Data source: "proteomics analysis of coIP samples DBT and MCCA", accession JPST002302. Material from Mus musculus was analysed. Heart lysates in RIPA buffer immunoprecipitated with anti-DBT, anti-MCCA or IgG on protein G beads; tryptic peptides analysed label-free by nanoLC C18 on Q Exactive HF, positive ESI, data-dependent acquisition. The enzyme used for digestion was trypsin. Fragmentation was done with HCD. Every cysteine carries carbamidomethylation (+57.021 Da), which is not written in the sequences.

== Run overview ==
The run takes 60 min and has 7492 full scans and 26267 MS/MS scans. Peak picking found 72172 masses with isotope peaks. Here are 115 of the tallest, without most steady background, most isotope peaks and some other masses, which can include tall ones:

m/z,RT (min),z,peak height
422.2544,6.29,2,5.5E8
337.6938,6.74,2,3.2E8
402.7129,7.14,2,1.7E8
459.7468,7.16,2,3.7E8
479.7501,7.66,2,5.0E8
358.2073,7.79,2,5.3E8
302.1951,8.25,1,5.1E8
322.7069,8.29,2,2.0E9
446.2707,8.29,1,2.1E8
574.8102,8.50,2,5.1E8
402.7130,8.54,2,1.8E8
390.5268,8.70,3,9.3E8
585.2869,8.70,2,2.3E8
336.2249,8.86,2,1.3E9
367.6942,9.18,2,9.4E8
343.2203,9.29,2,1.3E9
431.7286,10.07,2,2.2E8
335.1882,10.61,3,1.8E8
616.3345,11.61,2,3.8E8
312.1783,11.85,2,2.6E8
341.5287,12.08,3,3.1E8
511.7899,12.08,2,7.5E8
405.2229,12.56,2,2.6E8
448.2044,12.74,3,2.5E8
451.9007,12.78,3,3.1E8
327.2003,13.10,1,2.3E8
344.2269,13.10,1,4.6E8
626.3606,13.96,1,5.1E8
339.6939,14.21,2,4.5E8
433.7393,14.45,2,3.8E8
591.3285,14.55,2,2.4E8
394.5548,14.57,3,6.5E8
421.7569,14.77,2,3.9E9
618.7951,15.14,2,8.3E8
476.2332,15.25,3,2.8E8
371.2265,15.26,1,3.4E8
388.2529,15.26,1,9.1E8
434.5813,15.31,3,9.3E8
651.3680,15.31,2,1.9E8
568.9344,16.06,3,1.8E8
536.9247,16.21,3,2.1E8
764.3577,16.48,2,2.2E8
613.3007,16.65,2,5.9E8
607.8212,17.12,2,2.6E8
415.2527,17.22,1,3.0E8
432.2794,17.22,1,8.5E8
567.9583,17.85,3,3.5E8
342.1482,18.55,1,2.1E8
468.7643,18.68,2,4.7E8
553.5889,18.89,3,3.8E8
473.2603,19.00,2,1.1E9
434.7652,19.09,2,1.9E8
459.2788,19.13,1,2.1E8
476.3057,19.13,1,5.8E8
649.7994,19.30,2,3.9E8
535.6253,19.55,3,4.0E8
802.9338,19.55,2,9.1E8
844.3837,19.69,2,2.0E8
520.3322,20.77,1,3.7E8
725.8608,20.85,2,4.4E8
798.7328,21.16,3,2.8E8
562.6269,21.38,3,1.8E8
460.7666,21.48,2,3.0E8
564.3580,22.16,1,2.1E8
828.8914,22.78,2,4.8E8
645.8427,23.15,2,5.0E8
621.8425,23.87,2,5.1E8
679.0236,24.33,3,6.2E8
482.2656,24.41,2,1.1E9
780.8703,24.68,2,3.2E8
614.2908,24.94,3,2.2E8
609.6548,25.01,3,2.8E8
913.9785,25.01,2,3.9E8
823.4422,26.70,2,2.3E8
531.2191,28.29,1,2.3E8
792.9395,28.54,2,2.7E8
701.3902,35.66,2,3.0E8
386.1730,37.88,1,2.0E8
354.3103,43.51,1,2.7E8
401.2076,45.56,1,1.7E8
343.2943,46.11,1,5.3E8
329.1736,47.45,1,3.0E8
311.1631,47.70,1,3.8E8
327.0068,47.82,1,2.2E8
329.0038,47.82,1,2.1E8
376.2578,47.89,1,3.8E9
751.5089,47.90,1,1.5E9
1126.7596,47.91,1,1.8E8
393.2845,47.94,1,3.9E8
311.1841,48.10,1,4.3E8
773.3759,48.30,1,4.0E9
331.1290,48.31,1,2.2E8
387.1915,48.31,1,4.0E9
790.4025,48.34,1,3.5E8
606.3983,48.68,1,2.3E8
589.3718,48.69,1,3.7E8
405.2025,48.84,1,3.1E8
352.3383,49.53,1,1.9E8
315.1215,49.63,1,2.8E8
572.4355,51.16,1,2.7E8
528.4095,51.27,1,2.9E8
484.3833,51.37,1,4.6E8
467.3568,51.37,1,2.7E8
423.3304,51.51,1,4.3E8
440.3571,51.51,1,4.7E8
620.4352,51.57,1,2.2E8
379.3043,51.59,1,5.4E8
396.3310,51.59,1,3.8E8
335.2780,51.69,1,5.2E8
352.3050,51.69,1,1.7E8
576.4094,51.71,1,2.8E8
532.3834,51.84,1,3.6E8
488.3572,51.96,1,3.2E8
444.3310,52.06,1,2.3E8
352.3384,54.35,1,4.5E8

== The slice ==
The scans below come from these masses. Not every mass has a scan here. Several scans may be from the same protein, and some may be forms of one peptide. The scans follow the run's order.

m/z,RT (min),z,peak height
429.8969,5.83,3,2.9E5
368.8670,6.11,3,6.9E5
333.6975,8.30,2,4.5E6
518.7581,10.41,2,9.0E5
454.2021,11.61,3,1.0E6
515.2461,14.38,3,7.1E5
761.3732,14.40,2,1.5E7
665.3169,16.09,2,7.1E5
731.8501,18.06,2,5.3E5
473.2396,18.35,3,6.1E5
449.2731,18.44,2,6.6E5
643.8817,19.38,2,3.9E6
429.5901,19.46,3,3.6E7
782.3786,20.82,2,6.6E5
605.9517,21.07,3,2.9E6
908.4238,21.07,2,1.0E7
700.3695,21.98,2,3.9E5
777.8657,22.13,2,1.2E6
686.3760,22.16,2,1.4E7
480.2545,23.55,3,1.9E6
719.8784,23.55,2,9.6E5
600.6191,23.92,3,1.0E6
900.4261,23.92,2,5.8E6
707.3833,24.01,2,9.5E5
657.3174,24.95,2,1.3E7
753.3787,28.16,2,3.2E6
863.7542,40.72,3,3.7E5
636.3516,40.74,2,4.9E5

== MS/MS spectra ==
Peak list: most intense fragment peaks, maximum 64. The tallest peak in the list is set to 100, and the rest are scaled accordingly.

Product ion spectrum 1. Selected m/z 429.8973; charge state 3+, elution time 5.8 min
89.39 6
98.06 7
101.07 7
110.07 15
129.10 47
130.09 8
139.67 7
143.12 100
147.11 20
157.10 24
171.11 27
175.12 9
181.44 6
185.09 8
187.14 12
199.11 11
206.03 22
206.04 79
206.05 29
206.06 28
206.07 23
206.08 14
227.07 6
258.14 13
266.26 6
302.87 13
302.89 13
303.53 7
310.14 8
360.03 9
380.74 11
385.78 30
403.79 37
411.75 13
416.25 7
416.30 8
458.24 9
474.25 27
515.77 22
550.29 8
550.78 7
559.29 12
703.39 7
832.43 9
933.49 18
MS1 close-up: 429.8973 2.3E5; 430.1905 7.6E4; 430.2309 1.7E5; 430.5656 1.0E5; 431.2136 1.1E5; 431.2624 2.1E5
Candidate: AVSPTETKPTEK (confident)
Fragment ions:
* 143.12 = a2
* 129.10 = y1-18
* 474.25 = y4
* 171.11 = b2
* 515.77 = y9^2+
* 147.11 = y1
* 933.49 = y8
* 258.14 = b3
* 559.29 = y10^2+
* 832.43 = y7
* 458.24 = y8-18^2+
* 550.29 = y10-18^2+
* 130.09 = y1-17
* 550.78 = y10-17^2+
* 703.39 = y6

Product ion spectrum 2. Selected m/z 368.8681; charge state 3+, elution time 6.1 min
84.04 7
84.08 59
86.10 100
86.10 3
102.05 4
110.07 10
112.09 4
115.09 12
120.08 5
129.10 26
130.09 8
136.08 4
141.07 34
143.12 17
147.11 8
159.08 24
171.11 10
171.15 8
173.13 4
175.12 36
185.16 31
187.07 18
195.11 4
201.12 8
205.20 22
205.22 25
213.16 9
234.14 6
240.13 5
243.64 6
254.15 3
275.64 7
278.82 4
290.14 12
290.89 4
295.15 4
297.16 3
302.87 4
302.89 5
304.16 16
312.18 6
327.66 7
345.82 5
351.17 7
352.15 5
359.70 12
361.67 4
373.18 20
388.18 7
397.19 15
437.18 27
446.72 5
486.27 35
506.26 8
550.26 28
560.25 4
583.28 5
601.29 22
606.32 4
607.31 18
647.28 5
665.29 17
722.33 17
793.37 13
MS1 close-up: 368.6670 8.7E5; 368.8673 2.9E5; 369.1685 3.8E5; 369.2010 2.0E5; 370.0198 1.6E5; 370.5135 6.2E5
Candidate: LVVADTGHHR (confident)
Fragment ions:
* 86.10 = L/I immonium
* 175.12 = y1
* 185.16 = a2
* 607.31 = y5
* 722.33 = y6
* 304.16 = y5^2+
* 397.19 = y7^2+
* 793.37 = y7
* 110.07 = H immonium
* 213.16 = b2
* 506.26 = y4
* 388.18 = y7-18^2+
* 312.18 = y2
* 446.72 = y8^2+
* 112.09 = R-17 immonium
* 295.15 = y2-17
* 361.67 = y6^2+

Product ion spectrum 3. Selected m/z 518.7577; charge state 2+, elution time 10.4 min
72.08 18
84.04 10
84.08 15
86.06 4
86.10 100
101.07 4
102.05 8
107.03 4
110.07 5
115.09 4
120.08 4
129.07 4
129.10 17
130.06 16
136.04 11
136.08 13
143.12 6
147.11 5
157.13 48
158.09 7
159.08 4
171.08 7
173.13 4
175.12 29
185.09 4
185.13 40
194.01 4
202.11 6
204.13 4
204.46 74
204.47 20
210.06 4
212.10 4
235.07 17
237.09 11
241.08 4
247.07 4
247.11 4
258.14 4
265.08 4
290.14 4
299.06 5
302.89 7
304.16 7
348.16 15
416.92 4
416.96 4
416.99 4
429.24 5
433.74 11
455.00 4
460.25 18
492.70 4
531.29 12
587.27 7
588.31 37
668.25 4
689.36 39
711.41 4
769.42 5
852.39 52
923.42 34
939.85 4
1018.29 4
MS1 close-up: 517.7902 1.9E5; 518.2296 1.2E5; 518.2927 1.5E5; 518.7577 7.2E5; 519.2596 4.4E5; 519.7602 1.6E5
Candidate: LAM(diox)TGAGIDR (probable)
Fragment ions:
* 86.10 = L/I immonium
* 852.39 = y8
* 157.13 = a2
* 185.13 = b2
* 689.36 = y7
* 588.31 = y6
* 923.42 = y9
* 175.12 = y1
* 460.25 = y4
* 235.07 = int AM(diox)
* 348.16 = b3
* 531.29 = y5
* 237.09 = int M(diox)T-28
* 158.09 = y1-17
* 247.07 = int M(diox)T-18
* 265.08 = int M(diox)T
* 290.14 = y2
* 129.07 = int GA
* 159.08 = int TG
* 101.07 = int GA-28

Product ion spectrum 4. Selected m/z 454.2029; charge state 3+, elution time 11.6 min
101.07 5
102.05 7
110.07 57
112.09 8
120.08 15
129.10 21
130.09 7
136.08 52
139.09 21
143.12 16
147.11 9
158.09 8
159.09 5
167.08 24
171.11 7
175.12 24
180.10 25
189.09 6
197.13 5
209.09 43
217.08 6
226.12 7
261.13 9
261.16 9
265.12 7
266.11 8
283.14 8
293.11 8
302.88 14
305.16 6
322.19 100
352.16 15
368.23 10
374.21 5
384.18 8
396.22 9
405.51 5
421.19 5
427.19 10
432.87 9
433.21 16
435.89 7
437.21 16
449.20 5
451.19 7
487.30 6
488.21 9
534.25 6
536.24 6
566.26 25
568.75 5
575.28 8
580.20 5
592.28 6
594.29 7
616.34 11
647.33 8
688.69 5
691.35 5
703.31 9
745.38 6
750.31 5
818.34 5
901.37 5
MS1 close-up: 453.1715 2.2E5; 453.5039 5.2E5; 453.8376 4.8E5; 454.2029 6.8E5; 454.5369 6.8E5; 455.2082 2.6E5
Candidate: KN(-nh3)GLM(ox)DHEDFR (likely)
Fragment ions:
* 322.19 = y2
* 110.07 = H immonium
* 209.09 = b2-17
* 566.26 = y4
* 175.12 = y1
* 143.12 = int GL-28
* 437.21 = y3
* 352.16 = y5^2+
* 120.08 = F immonium
* 368.23 = a4
* 432.87 = prec-64^3+
* 261.13 = int LM(ox)
* 703.31 = y5
* 396.22 = b4
* 158.09 = y1-17
* 283.14 = b3
* 266.11 = b3-17
* 112.09 = R-17 immonium
* 594.29 = b6-64
* 102.05 = E immonium
* 171.11 = int GL
* 226.12 = b2
* 305.16 = y2-17
* 818.34 = y6
* 901.37 = y7-64

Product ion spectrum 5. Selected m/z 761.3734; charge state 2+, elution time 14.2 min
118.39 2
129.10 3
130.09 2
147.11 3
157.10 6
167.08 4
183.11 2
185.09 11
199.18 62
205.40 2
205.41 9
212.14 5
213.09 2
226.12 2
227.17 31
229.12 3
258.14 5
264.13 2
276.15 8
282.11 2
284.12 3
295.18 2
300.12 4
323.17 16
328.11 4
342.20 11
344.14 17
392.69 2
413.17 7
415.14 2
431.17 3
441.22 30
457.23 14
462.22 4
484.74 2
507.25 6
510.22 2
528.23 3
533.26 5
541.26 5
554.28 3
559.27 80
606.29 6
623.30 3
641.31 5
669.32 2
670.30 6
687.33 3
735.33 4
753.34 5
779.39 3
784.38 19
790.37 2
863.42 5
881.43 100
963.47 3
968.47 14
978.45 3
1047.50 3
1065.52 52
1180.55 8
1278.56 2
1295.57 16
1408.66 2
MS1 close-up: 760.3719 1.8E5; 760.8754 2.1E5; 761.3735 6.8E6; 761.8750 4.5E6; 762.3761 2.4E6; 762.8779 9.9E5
Candidate: ILDDPSPPQPGEEK (confident)
Fragment ions:
* 881.43 = y8
* 559.27 = y5
* 199.18 = a2
* 1065.52 = y10
* 227.17 = b2
* 441.22 = y8^2+
* 784.38 = y7
* 344.14 = int LDD
* 1295.57 = y12
* 323.17 = int PPQ
* 968.47 = y9
* 457.23 = b4
* 185.09 = int PS
* 342.20 = b3
* 276.15 = y2
* 1180.55 = y11
* 413.17 = int PGEE
* 606.29 = int PPQPGE
* 157.10 = int PS-28
* 670.30 = y6-17
* 507.25 = int PSPPQ
* 533.26 = y10^2+
* 258.14 = y2-18
* 541.26 = y5-18
* 641.31 = b6
* 863.42 = y8-18
* 167.08 = int PS-18
* 300.12 = int DPS
* 328.11 = int DDP
* 462.22 = y4
* 147.11 = y1
* 229.12 = int LD
* 687.33 = y6
* 284.12 = int PGE
* 623.30 = b6-18
* 1047.50 = y10-18
* 129.10 = y1-18
* 554.28 = b5
* 963.47 = b9
* 213.09 = int DP
* 415.14 = int DDPS
* 226.12 = int PQ
* 282.11 = int DPS-18
* 1408.66 = y13
* 669.32 = y6-18
* 130.09 = y1-17
* 392.69 = y7^2+
* 484.74 = y9^2+

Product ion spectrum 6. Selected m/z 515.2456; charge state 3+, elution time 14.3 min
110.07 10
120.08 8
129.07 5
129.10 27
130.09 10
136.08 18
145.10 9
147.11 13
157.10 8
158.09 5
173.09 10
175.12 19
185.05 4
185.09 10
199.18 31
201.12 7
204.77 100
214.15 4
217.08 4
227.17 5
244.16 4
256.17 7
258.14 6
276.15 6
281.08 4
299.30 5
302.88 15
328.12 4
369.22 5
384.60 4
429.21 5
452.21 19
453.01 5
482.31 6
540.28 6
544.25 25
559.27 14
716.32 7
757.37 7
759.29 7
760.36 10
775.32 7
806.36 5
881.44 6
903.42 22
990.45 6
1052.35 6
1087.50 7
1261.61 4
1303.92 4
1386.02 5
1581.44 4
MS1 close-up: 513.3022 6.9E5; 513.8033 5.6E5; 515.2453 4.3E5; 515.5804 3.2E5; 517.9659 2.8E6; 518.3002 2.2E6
Compared with scan 5, this peptide measures about 21.98 Da heavier. The peaks in common include that scan's b2, y1 and y2. Moved by the same mass, divided by the ion's charge: scan 5's y7 to 806.36, y8 to 903.42, y8^2+ to 452.21, y9 to 990.45, y10 to 1087.50.
Candidate: ILDDPSPPQPGEEK with a sodium ion in place of a proton (+21.982 Da) (unlocalised) (probable)
Fragment ions:
* 199.18 = a2
* 129.10 = y1-18
* 544.25 = y10^2+
* 903.42 = y8
* 452.21 = y8^2+
* 147.11 = y1
* 130.09 = y1-17
* 1087.50 = y10
* 276.15 = y2
* 990.45 = y9
* 258.14 = y2-18
* 806.36 = y7
* 227.17 = b2
* 328.12 = int DDP

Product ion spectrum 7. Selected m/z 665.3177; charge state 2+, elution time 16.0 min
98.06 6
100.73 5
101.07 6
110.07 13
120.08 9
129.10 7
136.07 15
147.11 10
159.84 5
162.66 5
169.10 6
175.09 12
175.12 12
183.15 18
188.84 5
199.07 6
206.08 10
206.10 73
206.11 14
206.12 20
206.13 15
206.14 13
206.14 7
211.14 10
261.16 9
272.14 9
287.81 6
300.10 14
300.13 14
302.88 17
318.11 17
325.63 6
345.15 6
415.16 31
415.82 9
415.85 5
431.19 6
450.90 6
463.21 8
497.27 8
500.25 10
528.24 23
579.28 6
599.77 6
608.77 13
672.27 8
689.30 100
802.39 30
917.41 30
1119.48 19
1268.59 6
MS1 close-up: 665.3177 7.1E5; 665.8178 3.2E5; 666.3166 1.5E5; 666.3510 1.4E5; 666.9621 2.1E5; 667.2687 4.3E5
Candidate: LPW(ox)DIPEQCR (probable)
Fragment ions:
* 689.30 = y5
* 415.16 = int PW(ox)D
* 802.39 = y6
* 917.41 = y7
* 528.24 = b4
* 1119.48 = y8
* 183.15 = a2
* 608.77 = y9^2+
* 175.12 = y1
* 211.14 = b2
* 500.25 = a4
* 672.27 = y5-17
* 463.21 = y3
* 101.07 = Q immonium
* 599.77 = y9-18^2+
* 345.15 = y5^2+
* 431.19 = int W(ox)DI

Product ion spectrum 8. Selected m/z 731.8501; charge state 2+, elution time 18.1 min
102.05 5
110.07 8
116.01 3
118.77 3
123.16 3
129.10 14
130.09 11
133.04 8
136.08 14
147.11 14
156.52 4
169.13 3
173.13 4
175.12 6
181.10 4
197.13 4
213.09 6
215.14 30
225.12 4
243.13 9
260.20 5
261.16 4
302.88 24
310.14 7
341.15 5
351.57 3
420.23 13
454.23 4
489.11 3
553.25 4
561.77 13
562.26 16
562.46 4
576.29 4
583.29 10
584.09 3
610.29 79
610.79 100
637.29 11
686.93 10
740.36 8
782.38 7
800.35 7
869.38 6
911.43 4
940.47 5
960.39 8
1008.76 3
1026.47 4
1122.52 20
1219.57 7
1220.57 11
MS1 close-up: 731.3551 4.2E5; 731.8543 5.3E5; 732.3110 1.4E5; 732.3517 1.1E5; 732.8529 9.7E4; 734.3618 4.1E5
Candidate: ELPPDQAQYCIK at M+1 (probable)
Fragment ions:
* 610.79 = y10^2+ M+1
* 610.29 = y10^2+
* 215.14 = a2
* 1122.52 = y9
* 562.26 = y9^2+ M+1
* 147.11 = y1
* 129.10 = y1-18
* 136.08 = Y immonium
* 420.23 = y3
* 561.77 = y9^2+
* 130.09 = y1-17
* 1220.57 = y10 M+1
* 637.29 = int PPDQAQ
* 583.29 = y4
* 243.13 = b2
* 133.04 = C(cam) immonium
* 1219.57 = y10
* 782.38 = y6
* 310.14 = int PPD
* 213.09 = int PD
* 102.05 = a1
* 260.20 = y2
* 341.15 = int PDQ
* 225.12 = b2-18
* 553.25 = y9-17^2+

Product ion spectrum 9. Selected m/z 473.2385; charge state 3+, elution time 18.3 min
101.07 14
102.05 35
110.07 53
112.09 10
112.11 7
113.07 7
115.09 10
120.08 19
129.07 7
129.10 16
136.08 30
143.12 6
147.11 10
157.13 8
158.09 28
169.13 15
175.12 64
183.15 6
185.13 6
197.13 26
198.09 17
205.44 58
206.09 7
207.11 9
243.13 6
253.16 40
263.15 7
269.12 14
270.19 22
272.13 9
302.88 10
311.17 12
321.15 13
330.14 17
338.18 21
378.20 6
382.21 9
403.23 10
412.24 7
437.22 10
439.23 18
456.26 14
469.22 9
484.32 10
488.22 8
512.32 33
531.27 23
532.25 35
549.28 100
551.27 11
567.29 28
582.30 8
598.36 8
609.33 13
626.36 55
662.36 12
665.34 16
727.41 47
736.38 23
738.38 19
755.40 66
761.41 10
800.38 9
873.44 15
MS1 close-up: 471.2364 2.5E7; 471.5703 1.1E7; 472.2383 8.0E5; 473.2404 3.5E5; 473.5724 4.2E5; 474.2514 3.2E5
Candidate: (+26)-LGNAVHAM(ox)IMYR (probable)
Fragment ions:
* 175.12 = y1
* 110.07 = H immonium
* 136.08 = Y immonium
* 158.09 = y1-17
* 197.13 = b2
* 736.38 = y6-64
* 338.18 = y2
* 665.34 = y5-64
* 873.44 = y7-64
* 169.13 = a2
* 321.15 = y2-17
* 311.17 = b3
* 112.09 = R-17 immonium
* 800.38 = y6
* 382.21 = b4
* 469.22 = y3
* 582.30 = y4
* 112.11 = a1

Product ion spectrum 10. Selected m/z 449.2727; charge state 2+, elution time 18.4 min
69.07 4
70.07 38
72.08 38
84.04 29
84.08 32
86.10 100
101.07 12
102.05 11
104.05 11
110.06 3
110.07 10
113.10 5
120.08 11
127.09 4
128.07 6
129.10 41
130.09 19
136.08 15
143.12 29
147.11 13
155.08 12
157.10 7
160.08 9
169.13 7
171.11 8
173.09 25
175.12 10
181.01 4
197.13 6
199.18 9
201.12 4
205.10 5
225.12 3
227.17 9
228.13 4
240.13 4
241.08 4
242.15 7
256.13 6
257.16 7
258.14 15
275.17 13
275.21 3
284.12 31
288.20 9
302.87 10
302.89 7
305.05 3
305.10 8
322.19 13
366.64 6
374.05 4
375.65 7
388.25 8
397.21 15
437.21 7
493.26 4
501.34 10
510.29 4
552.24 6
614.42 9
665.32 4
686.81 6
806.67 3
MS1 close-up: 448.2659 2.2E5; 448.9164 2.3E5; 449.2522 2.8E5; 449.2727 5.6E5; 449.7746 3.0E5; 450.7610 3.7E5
Candidate: (+26)-EQILLQK (probable)
Fragment ions:
* 86.10 = L/I immonium
* 129.10 = y1-18
* 84.08 = K-17 immonium
* 284.12 = b2
* 84.04 = E-18 immonium
* 130.09 = y1-17
* 258.14 = y2-17
* 397.21 = b3
* 147.11 = y1
* 275.17 = y2
* 101.07 = Q immonium
* 102.05 = E immonium
* 501.34 = y4
* 614.42 = y5
* 388.25 = y3
* 257.16 = y2-18
* 256.13 = a2
* 128.07 = a1
* 510.29 = b4
* 493.26 = b4-17

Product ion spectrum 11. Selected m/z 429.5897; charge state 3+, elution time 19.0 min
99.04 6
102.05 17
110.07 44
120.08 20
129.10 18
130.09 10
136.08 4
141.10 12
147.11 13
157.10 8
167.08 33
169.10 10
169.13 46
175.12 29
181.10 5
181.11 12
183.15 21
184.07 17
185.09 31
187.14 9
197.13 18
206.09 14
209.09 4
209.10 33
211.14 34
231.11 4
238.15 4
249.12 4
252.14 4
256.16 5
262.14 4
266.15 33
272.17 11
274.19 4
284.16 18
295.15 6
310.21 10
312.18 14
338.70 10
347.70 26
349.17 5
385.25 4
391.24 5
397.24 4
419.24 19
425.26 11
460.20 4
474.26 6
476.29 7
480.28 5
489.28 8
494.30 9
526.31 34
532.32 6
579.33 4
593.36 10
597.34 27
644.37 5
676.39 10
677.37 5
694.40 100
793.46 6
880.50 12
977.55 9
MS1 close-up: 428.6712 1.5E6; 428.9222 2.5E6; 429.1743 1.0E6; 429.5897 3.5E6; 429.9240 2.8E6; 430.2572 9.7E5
Candidate: LPVPSVPATIHR (confident)
Fragment ions:
* 694.40 = y6
* 169.13 = int PV-28
* 110.07 = H immonium
* 526.31 = y4
* 211.14 = b2
* 167.08 = int PS-18
* 266.15 = int VPS-18
* 185.09 = int PS
* 175.12 = y1
* 597.34 = y5
* 347.70 = y6^2+
* 183.15 = a2
* 284.16 = int VPS
* 197.13 = int PV
* 312.18 = y2
* 880.50 = y8
* 141.10 = int PA-28
* 425.26 = y3
* 169.10 = int PA
* 338.70 = y6-18^2+
* 310.21 = b3
* 593.36 = b6
* 676.39 = y6-18
* 977.55 = y9
* 494.30 = b5
* 489.28 = y9^2+
* 157.10 = int PS-28
* 476.29 = b5-18
* 793.46 = y7
* 295.15 = y2-17
* 677.37 = y6-17
* 480.28 = int PVPSV
* 579.33 = y5-18
* 397.24 = y7^2+

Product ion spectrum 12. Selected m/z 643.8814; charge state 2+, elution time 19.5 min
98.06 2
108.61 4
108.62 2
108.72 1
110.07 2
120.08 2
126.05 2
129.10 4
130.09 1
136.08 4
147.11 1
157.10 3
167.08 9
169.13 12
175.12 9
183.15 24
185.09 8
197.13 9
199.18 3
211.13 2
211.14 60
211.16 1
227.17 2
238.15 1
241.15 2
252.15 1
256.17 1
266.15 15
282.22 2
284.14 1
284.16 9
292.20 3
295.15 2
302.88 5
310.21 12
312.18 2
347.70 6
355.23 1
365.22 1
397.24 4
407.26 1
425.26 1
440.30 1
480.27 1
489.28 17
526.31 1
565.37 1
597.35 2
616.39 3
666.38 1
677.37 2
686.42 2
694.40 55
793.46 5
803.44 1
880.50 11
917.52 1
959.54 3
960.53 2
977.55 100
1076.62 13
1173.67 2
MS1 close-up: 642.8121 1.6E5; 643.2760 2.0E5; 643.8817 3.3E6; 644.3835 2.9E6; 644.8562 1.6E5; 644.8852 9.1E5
The same neutral mass as scan 11, in a different charge state and at about the same time. Recurring here: that scan's y5, y6, y6^2+, y7, y7^2+, y8, y9 and y9^2+.
Candidate: LPVPSVPATIHR (confident)
Fragment ions:
* 977.55 = y9
* 211.14 = b2
* 694.40 = y6
* 183.15 = a2
* 489.28 = y9^2+
* 266.15 = int VPS-18
* 1076.62 = y10
* 169.13 = int PV-28
* 310.21 = b3
* 880.50 = y8
* 175.12 = y1
* 197.13 = int PV
* 284.16 = int VPS
* 167.08 = int PS-18
* 185.09 = int PS
* 347.70 = y6^2+
* 793.46 = y7
* 397.24 = y7^2+
* 959.54 = y9-18
* 292.20 = b3-18
* 157.10 = int PS-28
* 960.53 = y9-17
* 677.37 = y6-17
* 312.18 = y2
* 597.35 = y5
* 1173.67 = y11
* 282.22 = a3
* 110.07 = H immonium
* 295.15 = y2-17
* 407.26 = b4
* 526.31 = y4
* 480.27 = y9-18^2+
* 425.26 = y3

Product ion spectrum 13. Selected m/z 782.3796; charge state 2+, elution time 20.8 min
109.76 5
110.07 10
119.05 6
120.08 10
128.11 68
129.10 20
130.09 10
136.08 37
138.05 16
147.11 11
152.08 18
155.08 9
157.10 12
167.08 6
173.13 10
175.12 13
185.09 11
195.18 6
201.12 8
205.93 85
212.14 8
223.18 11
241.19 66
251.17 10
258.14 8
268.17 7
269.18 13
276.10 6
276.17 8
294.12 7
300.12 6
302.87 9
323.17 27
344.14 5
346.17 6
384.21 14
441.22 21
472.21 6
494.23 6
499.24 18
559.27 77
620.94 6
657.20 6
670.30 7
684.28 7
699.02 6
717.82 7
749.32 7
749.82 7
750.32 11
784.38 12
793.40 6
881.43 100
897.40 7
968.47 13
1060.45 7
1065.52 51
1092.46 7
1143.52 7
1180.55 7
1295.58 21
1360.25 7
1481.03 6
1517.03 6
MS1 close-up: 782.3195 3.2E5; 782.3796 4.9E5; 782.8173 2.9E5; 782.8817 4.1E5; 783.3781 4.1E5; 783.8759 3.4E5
Relative to scan 5, the neutral mass is about 42.01 Da heavier. Recurring here: scan 5's y5, y7, y8, y8^2+, y9, y10, y11 and y12. Shifted by that mass: that scan's b2 to 269.18, b3 to 384.21, b4 to 499.24.
Candidate: (ac)-ILDDPSPPQPGEEK (likely)
Fragment ions:
* 881.43 = y8
* 559.27 = y5
* 128.11 = a1
* 241.19 = a2
* 1065.52 = y10
* 323.17 = int PPQ
* 1295.58 = y12
* 441.22 = y8^2+
* 129.10 = y1-18
* 499.24 = b4
* 384.21 = b3
* 968.47 = y9
* 269.18 = b2
* 157.10 = int PS-28
* 784.38 = y7
* 147.11 = y1
* 185.09 = int PS
* 130.09 = y1-17
* 251.17 = b2-18
* 155.08 = int PG
* 258.14 = y2-18
* 670.30 = y6-17
* 1180.55 = y11
* 300.12 = int DPS
* 167.08 = int PS-18
* 344.14 = int LDD

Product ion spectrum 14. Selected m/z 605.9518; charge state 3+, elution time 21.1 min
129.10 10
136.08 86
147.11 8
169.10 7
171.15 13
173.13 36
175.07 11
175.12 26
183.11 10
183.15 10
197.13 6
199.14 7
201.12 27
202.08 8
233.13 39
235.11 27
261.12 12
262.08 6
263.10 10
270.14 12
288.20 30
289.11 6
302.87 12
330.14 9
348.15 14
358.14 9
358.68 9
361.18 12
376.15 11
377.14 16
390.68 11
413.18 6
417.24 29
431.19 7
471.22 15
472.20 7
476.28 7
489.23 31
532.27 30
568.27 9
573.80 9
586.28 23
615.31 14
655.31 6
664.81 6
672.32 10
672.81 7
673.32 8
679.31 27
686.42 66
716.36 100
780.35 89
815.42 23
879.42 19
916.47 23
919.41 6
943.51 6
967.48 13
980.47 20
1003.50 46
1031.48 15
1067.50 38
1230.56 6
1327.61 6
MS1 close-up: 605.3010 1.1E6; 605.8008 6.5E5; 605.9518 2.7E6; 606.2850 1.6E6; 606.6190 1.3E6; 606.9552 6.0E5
Candidate: ISSSNPYSTVTM(ox)DELR (confident)
Fragment ions:
* 716.36 = y6-64
* 780.35 = y6
* 136.08 = Y immonium
* 1003.50 = y9-64
* 233.13 = int PY-28
* 1067.50 = y9
* 173.13 = a2
* 489.23 = b5
* 288.20 = y2
* 532.27 = y4
* 417.24 = y3
* 201.12 = b2
* 679.31 = y5
* 175.12 = y1
* 586.28 = b6
* 916.47 = y8-64
* 815.42 = y7-64
* 980.47 = y8
* 879.42 = y7
* 471.22 = b5-18
* 615.31 = y5-64
* 348.15 = int PYS
* 261.12 = int PY
* 270.14 = b3-18
* 390.68 = y6^2+
* 376.15 = int SSSN
* 175.07 = int SS
* 183.11 = b2-18
* 330.14 = int PYS-18
* 568.27 = b6-18
* 358.68 = y6-64^2+
* 202.08 = int SN
* 472.20 = b5-17
* 919.41 = b9-18
* 1327.61 = y11
* 655.31 = y11-18^2+
* 289.11 = int SSN
* 1230.56 = y10

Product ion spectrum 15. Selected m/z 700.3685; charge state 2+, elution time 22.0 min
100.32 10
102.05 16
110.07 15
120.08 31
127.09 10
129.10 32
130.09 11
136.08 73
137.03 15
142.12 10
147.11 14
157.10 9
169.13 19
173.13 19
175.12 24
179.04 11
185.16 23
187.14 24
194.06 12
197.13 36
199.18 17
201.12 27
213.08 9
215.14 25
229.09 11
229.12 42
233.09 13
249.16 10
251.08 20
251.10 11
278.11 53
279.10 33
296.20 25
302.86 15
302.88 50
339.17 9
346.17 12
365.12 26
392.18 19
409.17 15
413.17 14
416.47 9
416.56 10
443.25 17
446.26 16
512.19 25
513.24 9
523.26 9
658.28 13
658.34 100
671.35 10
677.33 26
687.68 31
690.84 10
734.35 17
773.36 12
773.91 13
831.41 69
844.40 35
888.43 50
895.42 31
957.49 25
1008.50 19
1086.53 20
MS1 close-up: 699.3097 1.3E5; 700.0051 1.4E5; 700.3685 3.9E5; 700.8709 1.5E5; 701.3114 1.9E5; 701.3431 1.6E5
Candidate: LTVELADPDAEVK (confident)
Fragment ions:
* 658.34 = y6
* 197.13 = b2-18
* 844.40 = y8
* 129.10 = y1-18
* 957.49 = y9
* 296.20 = b3-18
* 215.14 = b2
* 187.14 = a2
* 1086.53 = y10
* 443.25 = b4
* 446.26 = y4
* 102.05 = E immonium
* 147.11 = y1
* 413.17 = int PDAE
* 773.36 = y7
* 130.09 = y1-17

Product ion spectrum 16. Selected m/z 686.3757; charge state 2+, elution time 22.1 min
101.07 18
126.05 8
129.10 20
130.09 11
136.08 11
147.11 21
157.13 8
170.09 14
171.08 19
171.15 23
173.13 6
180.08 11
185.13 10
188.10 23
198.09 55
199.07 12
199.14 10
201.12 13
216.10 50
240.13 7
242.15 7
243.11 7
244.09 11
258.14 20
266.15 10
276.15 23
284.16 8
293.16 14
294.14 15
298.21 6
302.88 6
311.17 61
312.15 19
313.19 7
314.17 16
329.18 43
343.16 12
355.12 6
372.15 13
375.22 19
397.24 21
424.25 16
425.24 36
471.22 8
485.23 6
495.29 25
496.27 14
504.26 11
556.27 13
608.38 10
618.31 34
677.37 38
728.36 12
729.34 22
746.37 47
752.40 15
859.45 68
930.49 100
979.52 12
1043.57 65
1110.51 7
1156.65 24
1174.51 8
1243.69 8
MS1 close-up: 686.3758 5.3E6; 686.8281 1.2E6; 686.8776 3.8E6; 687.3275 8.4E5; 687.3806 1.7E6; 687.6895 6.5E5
Candidate: QSILAIQNEVEK (confident)
Fragment ions:
* 930.49 = y8
* 859.45 = y7
* 1043.57 = y9
* 311.17 = b3-18
* 198.09 = b2-18
* 216.10 = b2
* 746.37 = y6
* 329.18 = b3
* 677.37 = prec-18^2+
* 425.24 = b4-17
* 618.31 = y5
* 495.29 = b5-18
* 1156.65 = y10
* 188.10 = a2
* 276.15 = y2
* 729.34 = y6-17
* 147.11 = y1
* 129.10 = y1-18
* 258.14 = y2-18
* 375.22 = y3
* 312.15 = b3-17
* 101.07 = a1
* 424.25 = b4-18
* 496.27 = b5-17
* 201.12 = int SI
* 372.15 = int QNE
* 728.36 = y6-18
* 343.16 = int NEV
* 979.52 = b9-18
* 199.07 = b2-17
* 504.26 = y4
* 130.09 = y1-17
* 244.09 = int NE
* 185.13 = int LA
* 608.38 = b6-18
* 157.13 = int LA-28
* 471.22 = int QNEV
* 1243.69 = y11
* 242.15 = int IQ
* 243.11 = int QN
* 313.19 = int AIQ
* 173.13 = int SI-28
* 485.23 = int IQNE
* 298.21 = int ILA

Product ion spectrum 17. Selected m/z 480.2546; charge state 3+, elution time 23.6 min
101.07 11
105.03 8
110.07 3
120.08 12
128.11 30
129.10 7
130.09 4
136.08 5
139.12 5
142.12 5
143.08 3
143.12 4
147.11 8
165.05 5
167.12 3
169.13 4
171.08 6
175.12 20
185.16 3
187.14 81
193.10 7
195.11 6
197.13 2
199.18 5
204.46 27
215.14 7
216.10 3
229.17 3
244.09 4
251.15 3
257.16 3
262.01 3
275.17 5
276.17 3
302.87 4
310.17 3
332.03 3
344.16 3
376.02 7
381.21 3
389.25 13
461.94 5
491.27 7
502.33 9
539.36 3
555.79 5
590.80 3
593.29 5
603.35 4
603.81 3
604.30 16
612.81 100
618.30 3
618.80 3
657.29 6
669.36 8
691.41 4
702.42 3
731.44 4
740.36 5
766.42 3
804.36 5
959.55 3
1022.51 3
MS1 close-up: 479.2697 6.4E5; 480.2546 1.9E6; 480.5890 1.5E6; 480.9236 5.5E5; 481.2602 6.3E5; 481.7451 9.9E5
Candidate: TINEVETQILTR + a sodium ion in place of a proton (+21.982 Da) (site open) (probable)
Fragment ions:
* 612.81 = y10^2+
* 187.14 = a2
* 175.12 = y1
* 604.30 = y10-17^2+
* 389.25 = y3
* 101.07 = Q immonium
* 502.33 = y4
* 669.36 = y11^2+
* 491.27 = y8^2+
* 215.14 = b2
* 555.79 = y9^2+
* 731.44 = y6
* 244.09 = int NE
* 276.17 = y2
* 603.81 = y10-18^2+
* 216.10 = int NE-28
* 197.13 = b2-18

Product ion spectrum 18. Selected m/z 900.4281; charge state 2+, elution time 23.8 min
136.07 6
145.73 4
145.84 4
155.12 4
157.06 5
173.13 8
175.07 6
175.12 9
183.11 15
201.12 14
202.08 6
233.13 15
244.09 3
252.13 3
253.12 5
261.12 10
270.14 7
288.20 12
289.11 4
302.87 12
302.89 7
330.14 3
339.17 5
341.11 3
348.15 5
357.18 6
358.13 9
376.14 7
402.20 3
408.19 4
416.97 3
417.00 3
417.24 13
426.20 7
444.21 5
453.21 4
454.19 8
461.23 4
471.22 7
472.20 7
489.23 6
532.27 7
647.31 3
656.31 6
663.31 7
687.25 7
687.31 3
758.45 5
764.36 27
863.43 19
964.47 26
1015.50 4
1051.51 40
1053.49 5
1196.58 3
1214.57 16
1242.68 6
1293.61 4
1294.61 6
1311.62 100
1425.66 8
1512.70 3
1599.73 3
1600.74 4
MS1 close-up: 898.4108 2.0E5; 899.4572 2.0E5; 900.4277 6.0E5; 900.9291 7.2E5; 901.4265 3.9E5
Compared with scan 14, the neutral mass is about 15.99 Da lighter. The peaks in common include scan 14's b2, b5, y1, y2, y3 and y4. Moved by the same mass: that scan's y5 to 663.31, y6 to 764.36, y7 to 863.43, y8 to 964.47, y9 to 1051.51.
Candidate: ISSSNPYSTVTMDELR (confident)
Fragment ions:
* 1311.62 = y11
* 1051.51 = y9
* 764.36 = y6
* 964.47 = y8
* 863.43 = y7
* 1214.57 = y10
* 183.11 = b2-18
* 233.13 = int PY-28
* 201.12 = b2
* 417.24 = y3
* 288.20 = y2
* 261.12 = int PY
* 175.12 = y1
* 1425.66 = y12
* 173.13 = a2
* 270.14 = b3-18
* 663.31 = y5
* 471.22 = b5-18
* 472.20 = b5-17
* 376.14 = int SSSN
* 532.27 = y4
* 136.07 = Y immonium
* 202.08 = int SN
* 357.18 = b4-18
* 489.23 = b5
* 656.31 = y11^2+
* 175.07 = int SS
* 1294.61 = y11-18 M+1
* 157.06 = int SS-18
* 348.15 = int PYS
* 1293.61 = y11-18
* 289.11 = int SSN
* 461.23 = a5
* 1600.74 = y14 M+1
* 1512.70 = y13
* 1599.73 = y14
* 330.14 = int PYS-18
* 647.31 = y11-18^2+

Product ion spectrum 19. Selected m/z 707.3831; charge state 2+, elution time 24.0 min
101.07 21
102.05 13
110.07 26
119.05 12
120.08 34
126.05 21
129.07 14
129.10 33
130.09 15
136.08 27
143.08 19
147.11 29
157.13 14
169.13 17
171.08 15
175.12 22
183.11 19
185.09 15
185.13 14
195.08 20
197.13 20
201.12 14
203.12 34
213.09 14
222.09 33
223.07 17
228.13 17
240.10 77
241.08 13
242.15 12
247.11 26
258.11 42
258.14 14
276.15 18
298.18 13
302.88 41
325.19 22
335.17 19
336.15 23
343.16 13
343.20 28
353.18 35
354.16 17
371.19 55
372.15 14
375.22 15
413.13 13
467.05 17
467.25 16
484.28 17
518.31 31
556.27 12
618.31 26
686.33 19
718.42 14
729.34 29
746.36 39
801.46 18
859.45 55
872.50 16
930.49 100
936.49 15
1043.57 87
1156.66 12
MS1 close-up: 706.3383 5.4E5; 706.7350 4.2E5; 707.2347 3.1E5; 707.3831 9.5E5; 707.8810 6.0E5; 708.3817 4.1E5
Relative to scan 16, the neutral mass is about 42.01 Da heavier. Shared peaks include that scan's y2, y3, y5, y6, y7, y8, y9 and y10. Moved by the same mass: that scan's b2 to 258.11, b3 to 371.19.
Candidate: (ac)-QSILAIQNEVEK (probable)
Fragment ions:
* 930.49 = y8
* 1043.57 = y9
* 240.10 = b2-18
* 371.19 = b3
* 859.45 = y7
* 258.11 = b2
* 746.36 = y6
* 353.18 = b3-18
* 129.10 = y1-18
* 147.11 = y1
* 729.34 = y6-17
* 343.20 = a3
* 618.31 = y5
* 101.07 = Q immonium
* 143.08 = a1
* 183.11 = int SI-18
* 276.15 = y2
* 484.28 = b4
* 354.16 = b3-17
* 467.25 = b4-17
* 375.22 = y3
* 130.09 = y1-17
* 171.08 = b1
* 157.13 = int LA-28
* 201.12 = int SI
* 372.15 = int QNE
* 258.14 = y2-18
* 185.13 = int LA
* 102.05 = E immonium
* 241.08 = b2-17
* 343.16 = int NEV
* 1156.66 = y10
* 242.15 = int IQ

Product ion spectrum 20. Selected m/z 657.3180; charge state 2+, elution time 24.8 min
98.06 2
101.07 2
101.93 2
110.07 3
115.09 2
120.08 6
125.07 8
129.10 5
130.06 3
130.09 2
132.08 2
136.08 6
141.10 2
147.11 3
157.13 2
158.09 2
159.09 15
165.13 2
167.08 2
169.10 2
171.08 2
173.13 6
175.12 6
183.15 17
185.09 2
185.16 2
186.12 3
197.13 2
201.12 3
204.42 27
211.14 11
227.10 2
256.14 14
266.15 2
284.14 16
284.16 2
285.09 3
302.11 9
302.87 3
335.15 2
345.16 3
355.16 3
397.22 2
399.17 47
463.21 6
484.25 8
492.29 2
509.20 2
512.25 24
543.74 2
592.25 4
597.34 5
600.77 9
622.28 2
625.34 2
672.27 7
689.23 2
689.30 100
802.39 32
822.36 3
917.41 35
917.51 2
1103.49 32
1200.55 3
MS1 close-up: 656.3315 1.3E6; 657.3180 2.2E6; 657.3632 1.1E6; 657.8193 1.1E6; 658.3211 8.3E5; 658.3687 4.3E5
Compared with scan 7, the neutral mass is about 16.00 Da lighter. Recurring here: that scan's b2, y1, y3, y5, y5^2+, y6 and y7. Moved by the same mass, divided by the ion's charge: scan 7's b4 to 512.25, y8 to 1103.49, y9^2+ to 600.77.
Candidate: LPWDIPEQCR (confident)
Fragment ions:
* 689.30 = y5
* 399.17 = int PWD
* 917.41 = y7
* 802.39 = y6
* 1103.49 = y8
* 512.25 = b4
* 183.15 = a2
* 284.14 = int PW
* 159.09 = W immonium
* 256.14 = int PW-28
* 211.14 = b2
* 600.77 = y9^2+
* 302.11 = int WD
* 484.25 = a4
* 672.27 = y5-17
* 463.21 = y3
* 175.12 = y1
* 597.34 = a5
* 592.25 = y4
* 1200.55 = y9
* 355.16 = int PEQ
* 345.16 = y5^2+
* 397.22 = b3
* 625.34 = b5
* 227.10 = int PE
* 543.74 = y8-17^2+
* 335.15 = y2
* 101.07 = Q immonium
* 158.09 = y1-17

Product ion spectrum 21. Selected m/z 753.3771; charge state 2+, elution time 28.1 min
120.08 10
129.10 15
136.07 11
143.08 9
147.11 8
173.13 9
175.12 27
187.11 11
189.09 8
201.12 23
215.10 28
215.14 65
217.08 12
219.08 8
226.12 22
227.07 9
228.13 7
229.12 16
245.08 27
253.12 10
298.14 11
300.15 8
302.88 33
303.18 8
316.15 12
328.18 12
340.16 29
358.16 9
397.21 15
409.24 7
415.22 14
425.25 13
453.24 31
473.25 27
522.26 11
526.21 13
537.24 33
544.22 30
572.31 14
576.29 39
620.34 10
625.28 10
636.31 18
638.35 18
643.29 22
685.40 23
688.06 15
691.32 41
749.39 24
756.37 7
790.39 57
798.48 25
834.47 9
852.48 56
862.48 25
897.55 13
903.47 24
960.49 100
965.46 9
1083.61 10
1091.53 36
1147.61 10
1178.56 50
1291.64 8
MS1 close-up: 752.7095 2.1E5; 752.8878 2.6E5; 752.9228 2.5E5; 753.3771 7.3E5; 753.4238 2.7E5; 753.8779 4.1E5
Candidate: VDISMGLVDCIQR (confident)
Fragment ions:
* 960.49 = y8
* 790.39 = y6
* 1178.56 = y10
* 691.32 = y5
* 576.29 = y4
* 1091.53 = y9
* 215.10 = b2
* 175.12 = y1
* 903.47 = y7
* 397.21 = b4-18
* 415.22 = b4
* 328.18 = b3
* 316.15 = int DIS
* 187.11 = a2
* 298.14 = int DIS-18
* 303.18 = y2
* 1291.64 = y11

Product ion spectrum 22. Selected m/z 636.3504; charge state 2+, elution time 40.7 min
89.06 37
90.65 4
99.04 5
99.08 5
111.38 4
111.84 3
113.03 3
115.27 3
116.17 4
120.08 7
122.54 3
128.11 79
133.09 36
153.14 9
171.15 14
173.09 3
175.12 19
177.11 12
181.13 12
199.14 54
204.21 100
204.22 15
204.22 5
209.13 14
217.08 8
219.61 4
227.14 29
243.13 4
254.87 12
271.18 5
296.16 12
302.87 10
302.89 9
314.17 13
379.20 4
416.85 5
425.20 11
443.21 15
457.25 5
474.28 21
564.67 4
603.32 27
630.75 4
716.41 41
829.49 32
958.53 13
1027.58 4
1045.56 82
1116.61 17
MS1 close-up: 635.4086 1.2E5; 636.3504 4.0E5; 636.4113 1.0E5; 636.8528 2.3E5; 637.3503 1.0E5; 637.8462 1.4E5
Candidate: (ac)-LASELLEWIR (probable)
Fragment ions:
* 1045.56 = y8
* 128.11 = a1
* 199.14 = a2
* 716.41 = y5
* 829.49 = y6
* 227.14 = b2
* 603.32 = y4
* 474.28 = y3
* 175.12 = y1
* 1116.61 = y9
* 443.21 = b4
* 209.13 = b2-18
* 958.53 = y7
* 314.17 = b3
* 296.16 = b3-18
* 425.20 = b4-18
* 217.08 = int SE
* 457.25 = y3-17
* 271.18 = y2-17
* 243.13 = int EL

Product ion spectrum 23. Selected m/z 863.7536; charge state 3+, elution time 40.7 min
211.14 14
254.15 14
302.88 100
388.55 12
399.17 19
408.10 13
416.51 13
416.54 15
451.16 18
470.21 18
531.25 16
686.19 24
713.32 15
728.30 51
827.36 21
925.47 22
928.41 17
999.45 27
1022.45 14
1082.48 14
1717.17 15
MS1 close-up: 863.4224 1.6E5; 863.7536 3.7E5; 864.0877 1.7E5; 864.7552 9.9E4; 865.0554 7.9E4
Candidate: GVYP(ox)GSPTSWLVVVMATVGSNYCK at M+1 (unlikely); GVYPGSPTSWLVVVM(ox)ATVGSNYCK at M+1 (unlikely)
Too few site-determining ions to place the modification firmly.
Fragment ions, taking the likeliest candidate:
* 728.30 = y6
* 999.45 = y9
* 827.36 = y7
* 470.21 = y3
* 928.41 = y8

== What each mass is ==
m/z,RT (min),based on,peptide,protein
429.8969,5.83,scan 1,AVSPTETKPTEK,Ttn
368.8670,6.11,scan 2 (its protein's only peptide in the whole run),LVVADTGHHR,Nhlrc2 (rests on one peptide)
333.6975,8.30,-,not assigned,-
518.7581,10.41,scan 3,LAM(diox)TGAGIDR,Cpt1b (or a close relative)
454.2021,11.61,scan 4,KN(-nh3)GLM(ox)DHEDFR (uncertain),"Actn2, if the peptide is right"
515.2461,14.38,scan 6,ILDDPSPPQPGEEK with a sodium ion in place of a proton (+21.982 Da); the site is not settled,Cpt1b
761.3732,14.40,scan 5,ILDDPSPPQPGEEK,Cpt1b
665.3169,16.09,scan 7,LPW(ox)DIPEQCR,Cpt1b
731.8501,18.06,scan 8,ELPPDQAQYCIK at M+1,Actn2
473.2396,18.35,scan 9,(+26)-LGNAVHAM(ox)IMYR,Cpt1b
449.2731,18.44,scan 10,(+26)-EQILLQK,Actn2
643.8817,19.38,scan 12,LPVPSVPATIHR,Cpt1b
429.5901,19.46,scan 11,LPVPSVPATIHR,Cpt1b
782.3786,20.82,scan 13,(ac)-ILDDPSPPQPGEEK (uncertain),"Cpt1b, if the peptide is right"
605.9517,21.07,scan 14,ISSSNPYSTVTM(ox)DELR,Actn2
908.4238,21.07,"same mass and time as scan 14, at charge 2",ISSSNPYSTVTM(ox)DELR,Actn2
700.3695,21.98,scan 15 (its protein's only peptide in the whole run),LTVELADPDAEVK,Mybpc3 (rests on one peptide)
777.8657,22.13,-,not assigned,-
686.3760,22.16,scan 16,QSILAIQNEVEK,Actn2
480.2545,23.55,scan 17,TINEVETQILTR + a sodium ion in place of a proton (+21.982 Da) (site open),Actn2
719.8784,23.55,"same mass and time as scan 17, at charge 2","TINEVETQILTR plus a sodium ion in place of a proton (+21.982 Da), site not determined",Actn2
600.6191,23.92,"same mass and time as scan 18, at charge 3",ISSSNPYSTVTMDELR,Actn2
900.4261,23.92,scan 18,ISSSNPYSTVTMDELR,Actn2
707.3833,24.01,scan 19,(ac)-QSILAIQNEVEK,Actn2
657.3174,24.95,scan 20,LPWDIPEQCR,Cpt1b
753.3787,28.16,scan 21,VDISMGLVDCIQR,Cpt1b
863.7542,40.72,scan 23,GVYP(ox)GSPTSWLVVVMATVGSNYCK at M+1 (only a guess),"Cpt1b, if the peptide is right"
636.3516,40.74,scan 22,(ac)-LASELLEWIR,Actn2 (or a close relative)

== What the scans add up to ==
- Scans 3, 5, 6, 7, 9, 11, 12, 20 and 21: 6 peptides of Carnitine O-palmitoyltransferase 1, muscle isoform (Cpt1b, Q924X2). These scans cover residues 77-89, 176-187, 274-285, 367-380, 518-527 and 646-655 of its 772 residues. 1 of the peptides could also come from a close relative. Scans 13 and 23 may belong here too.
- Scans 8, 10, 14, 16, 17, 18, 19 and 22: 6 peptides of Alpha-actinin-2 (Actn2, Q9JI91). These scans cover residues 289-298, 421-427, 573-584, 593-608, 734-745 and 853-864 of its 894 residues. 1 of the peptides could also come from a close relative. Scan 4 may belong here too.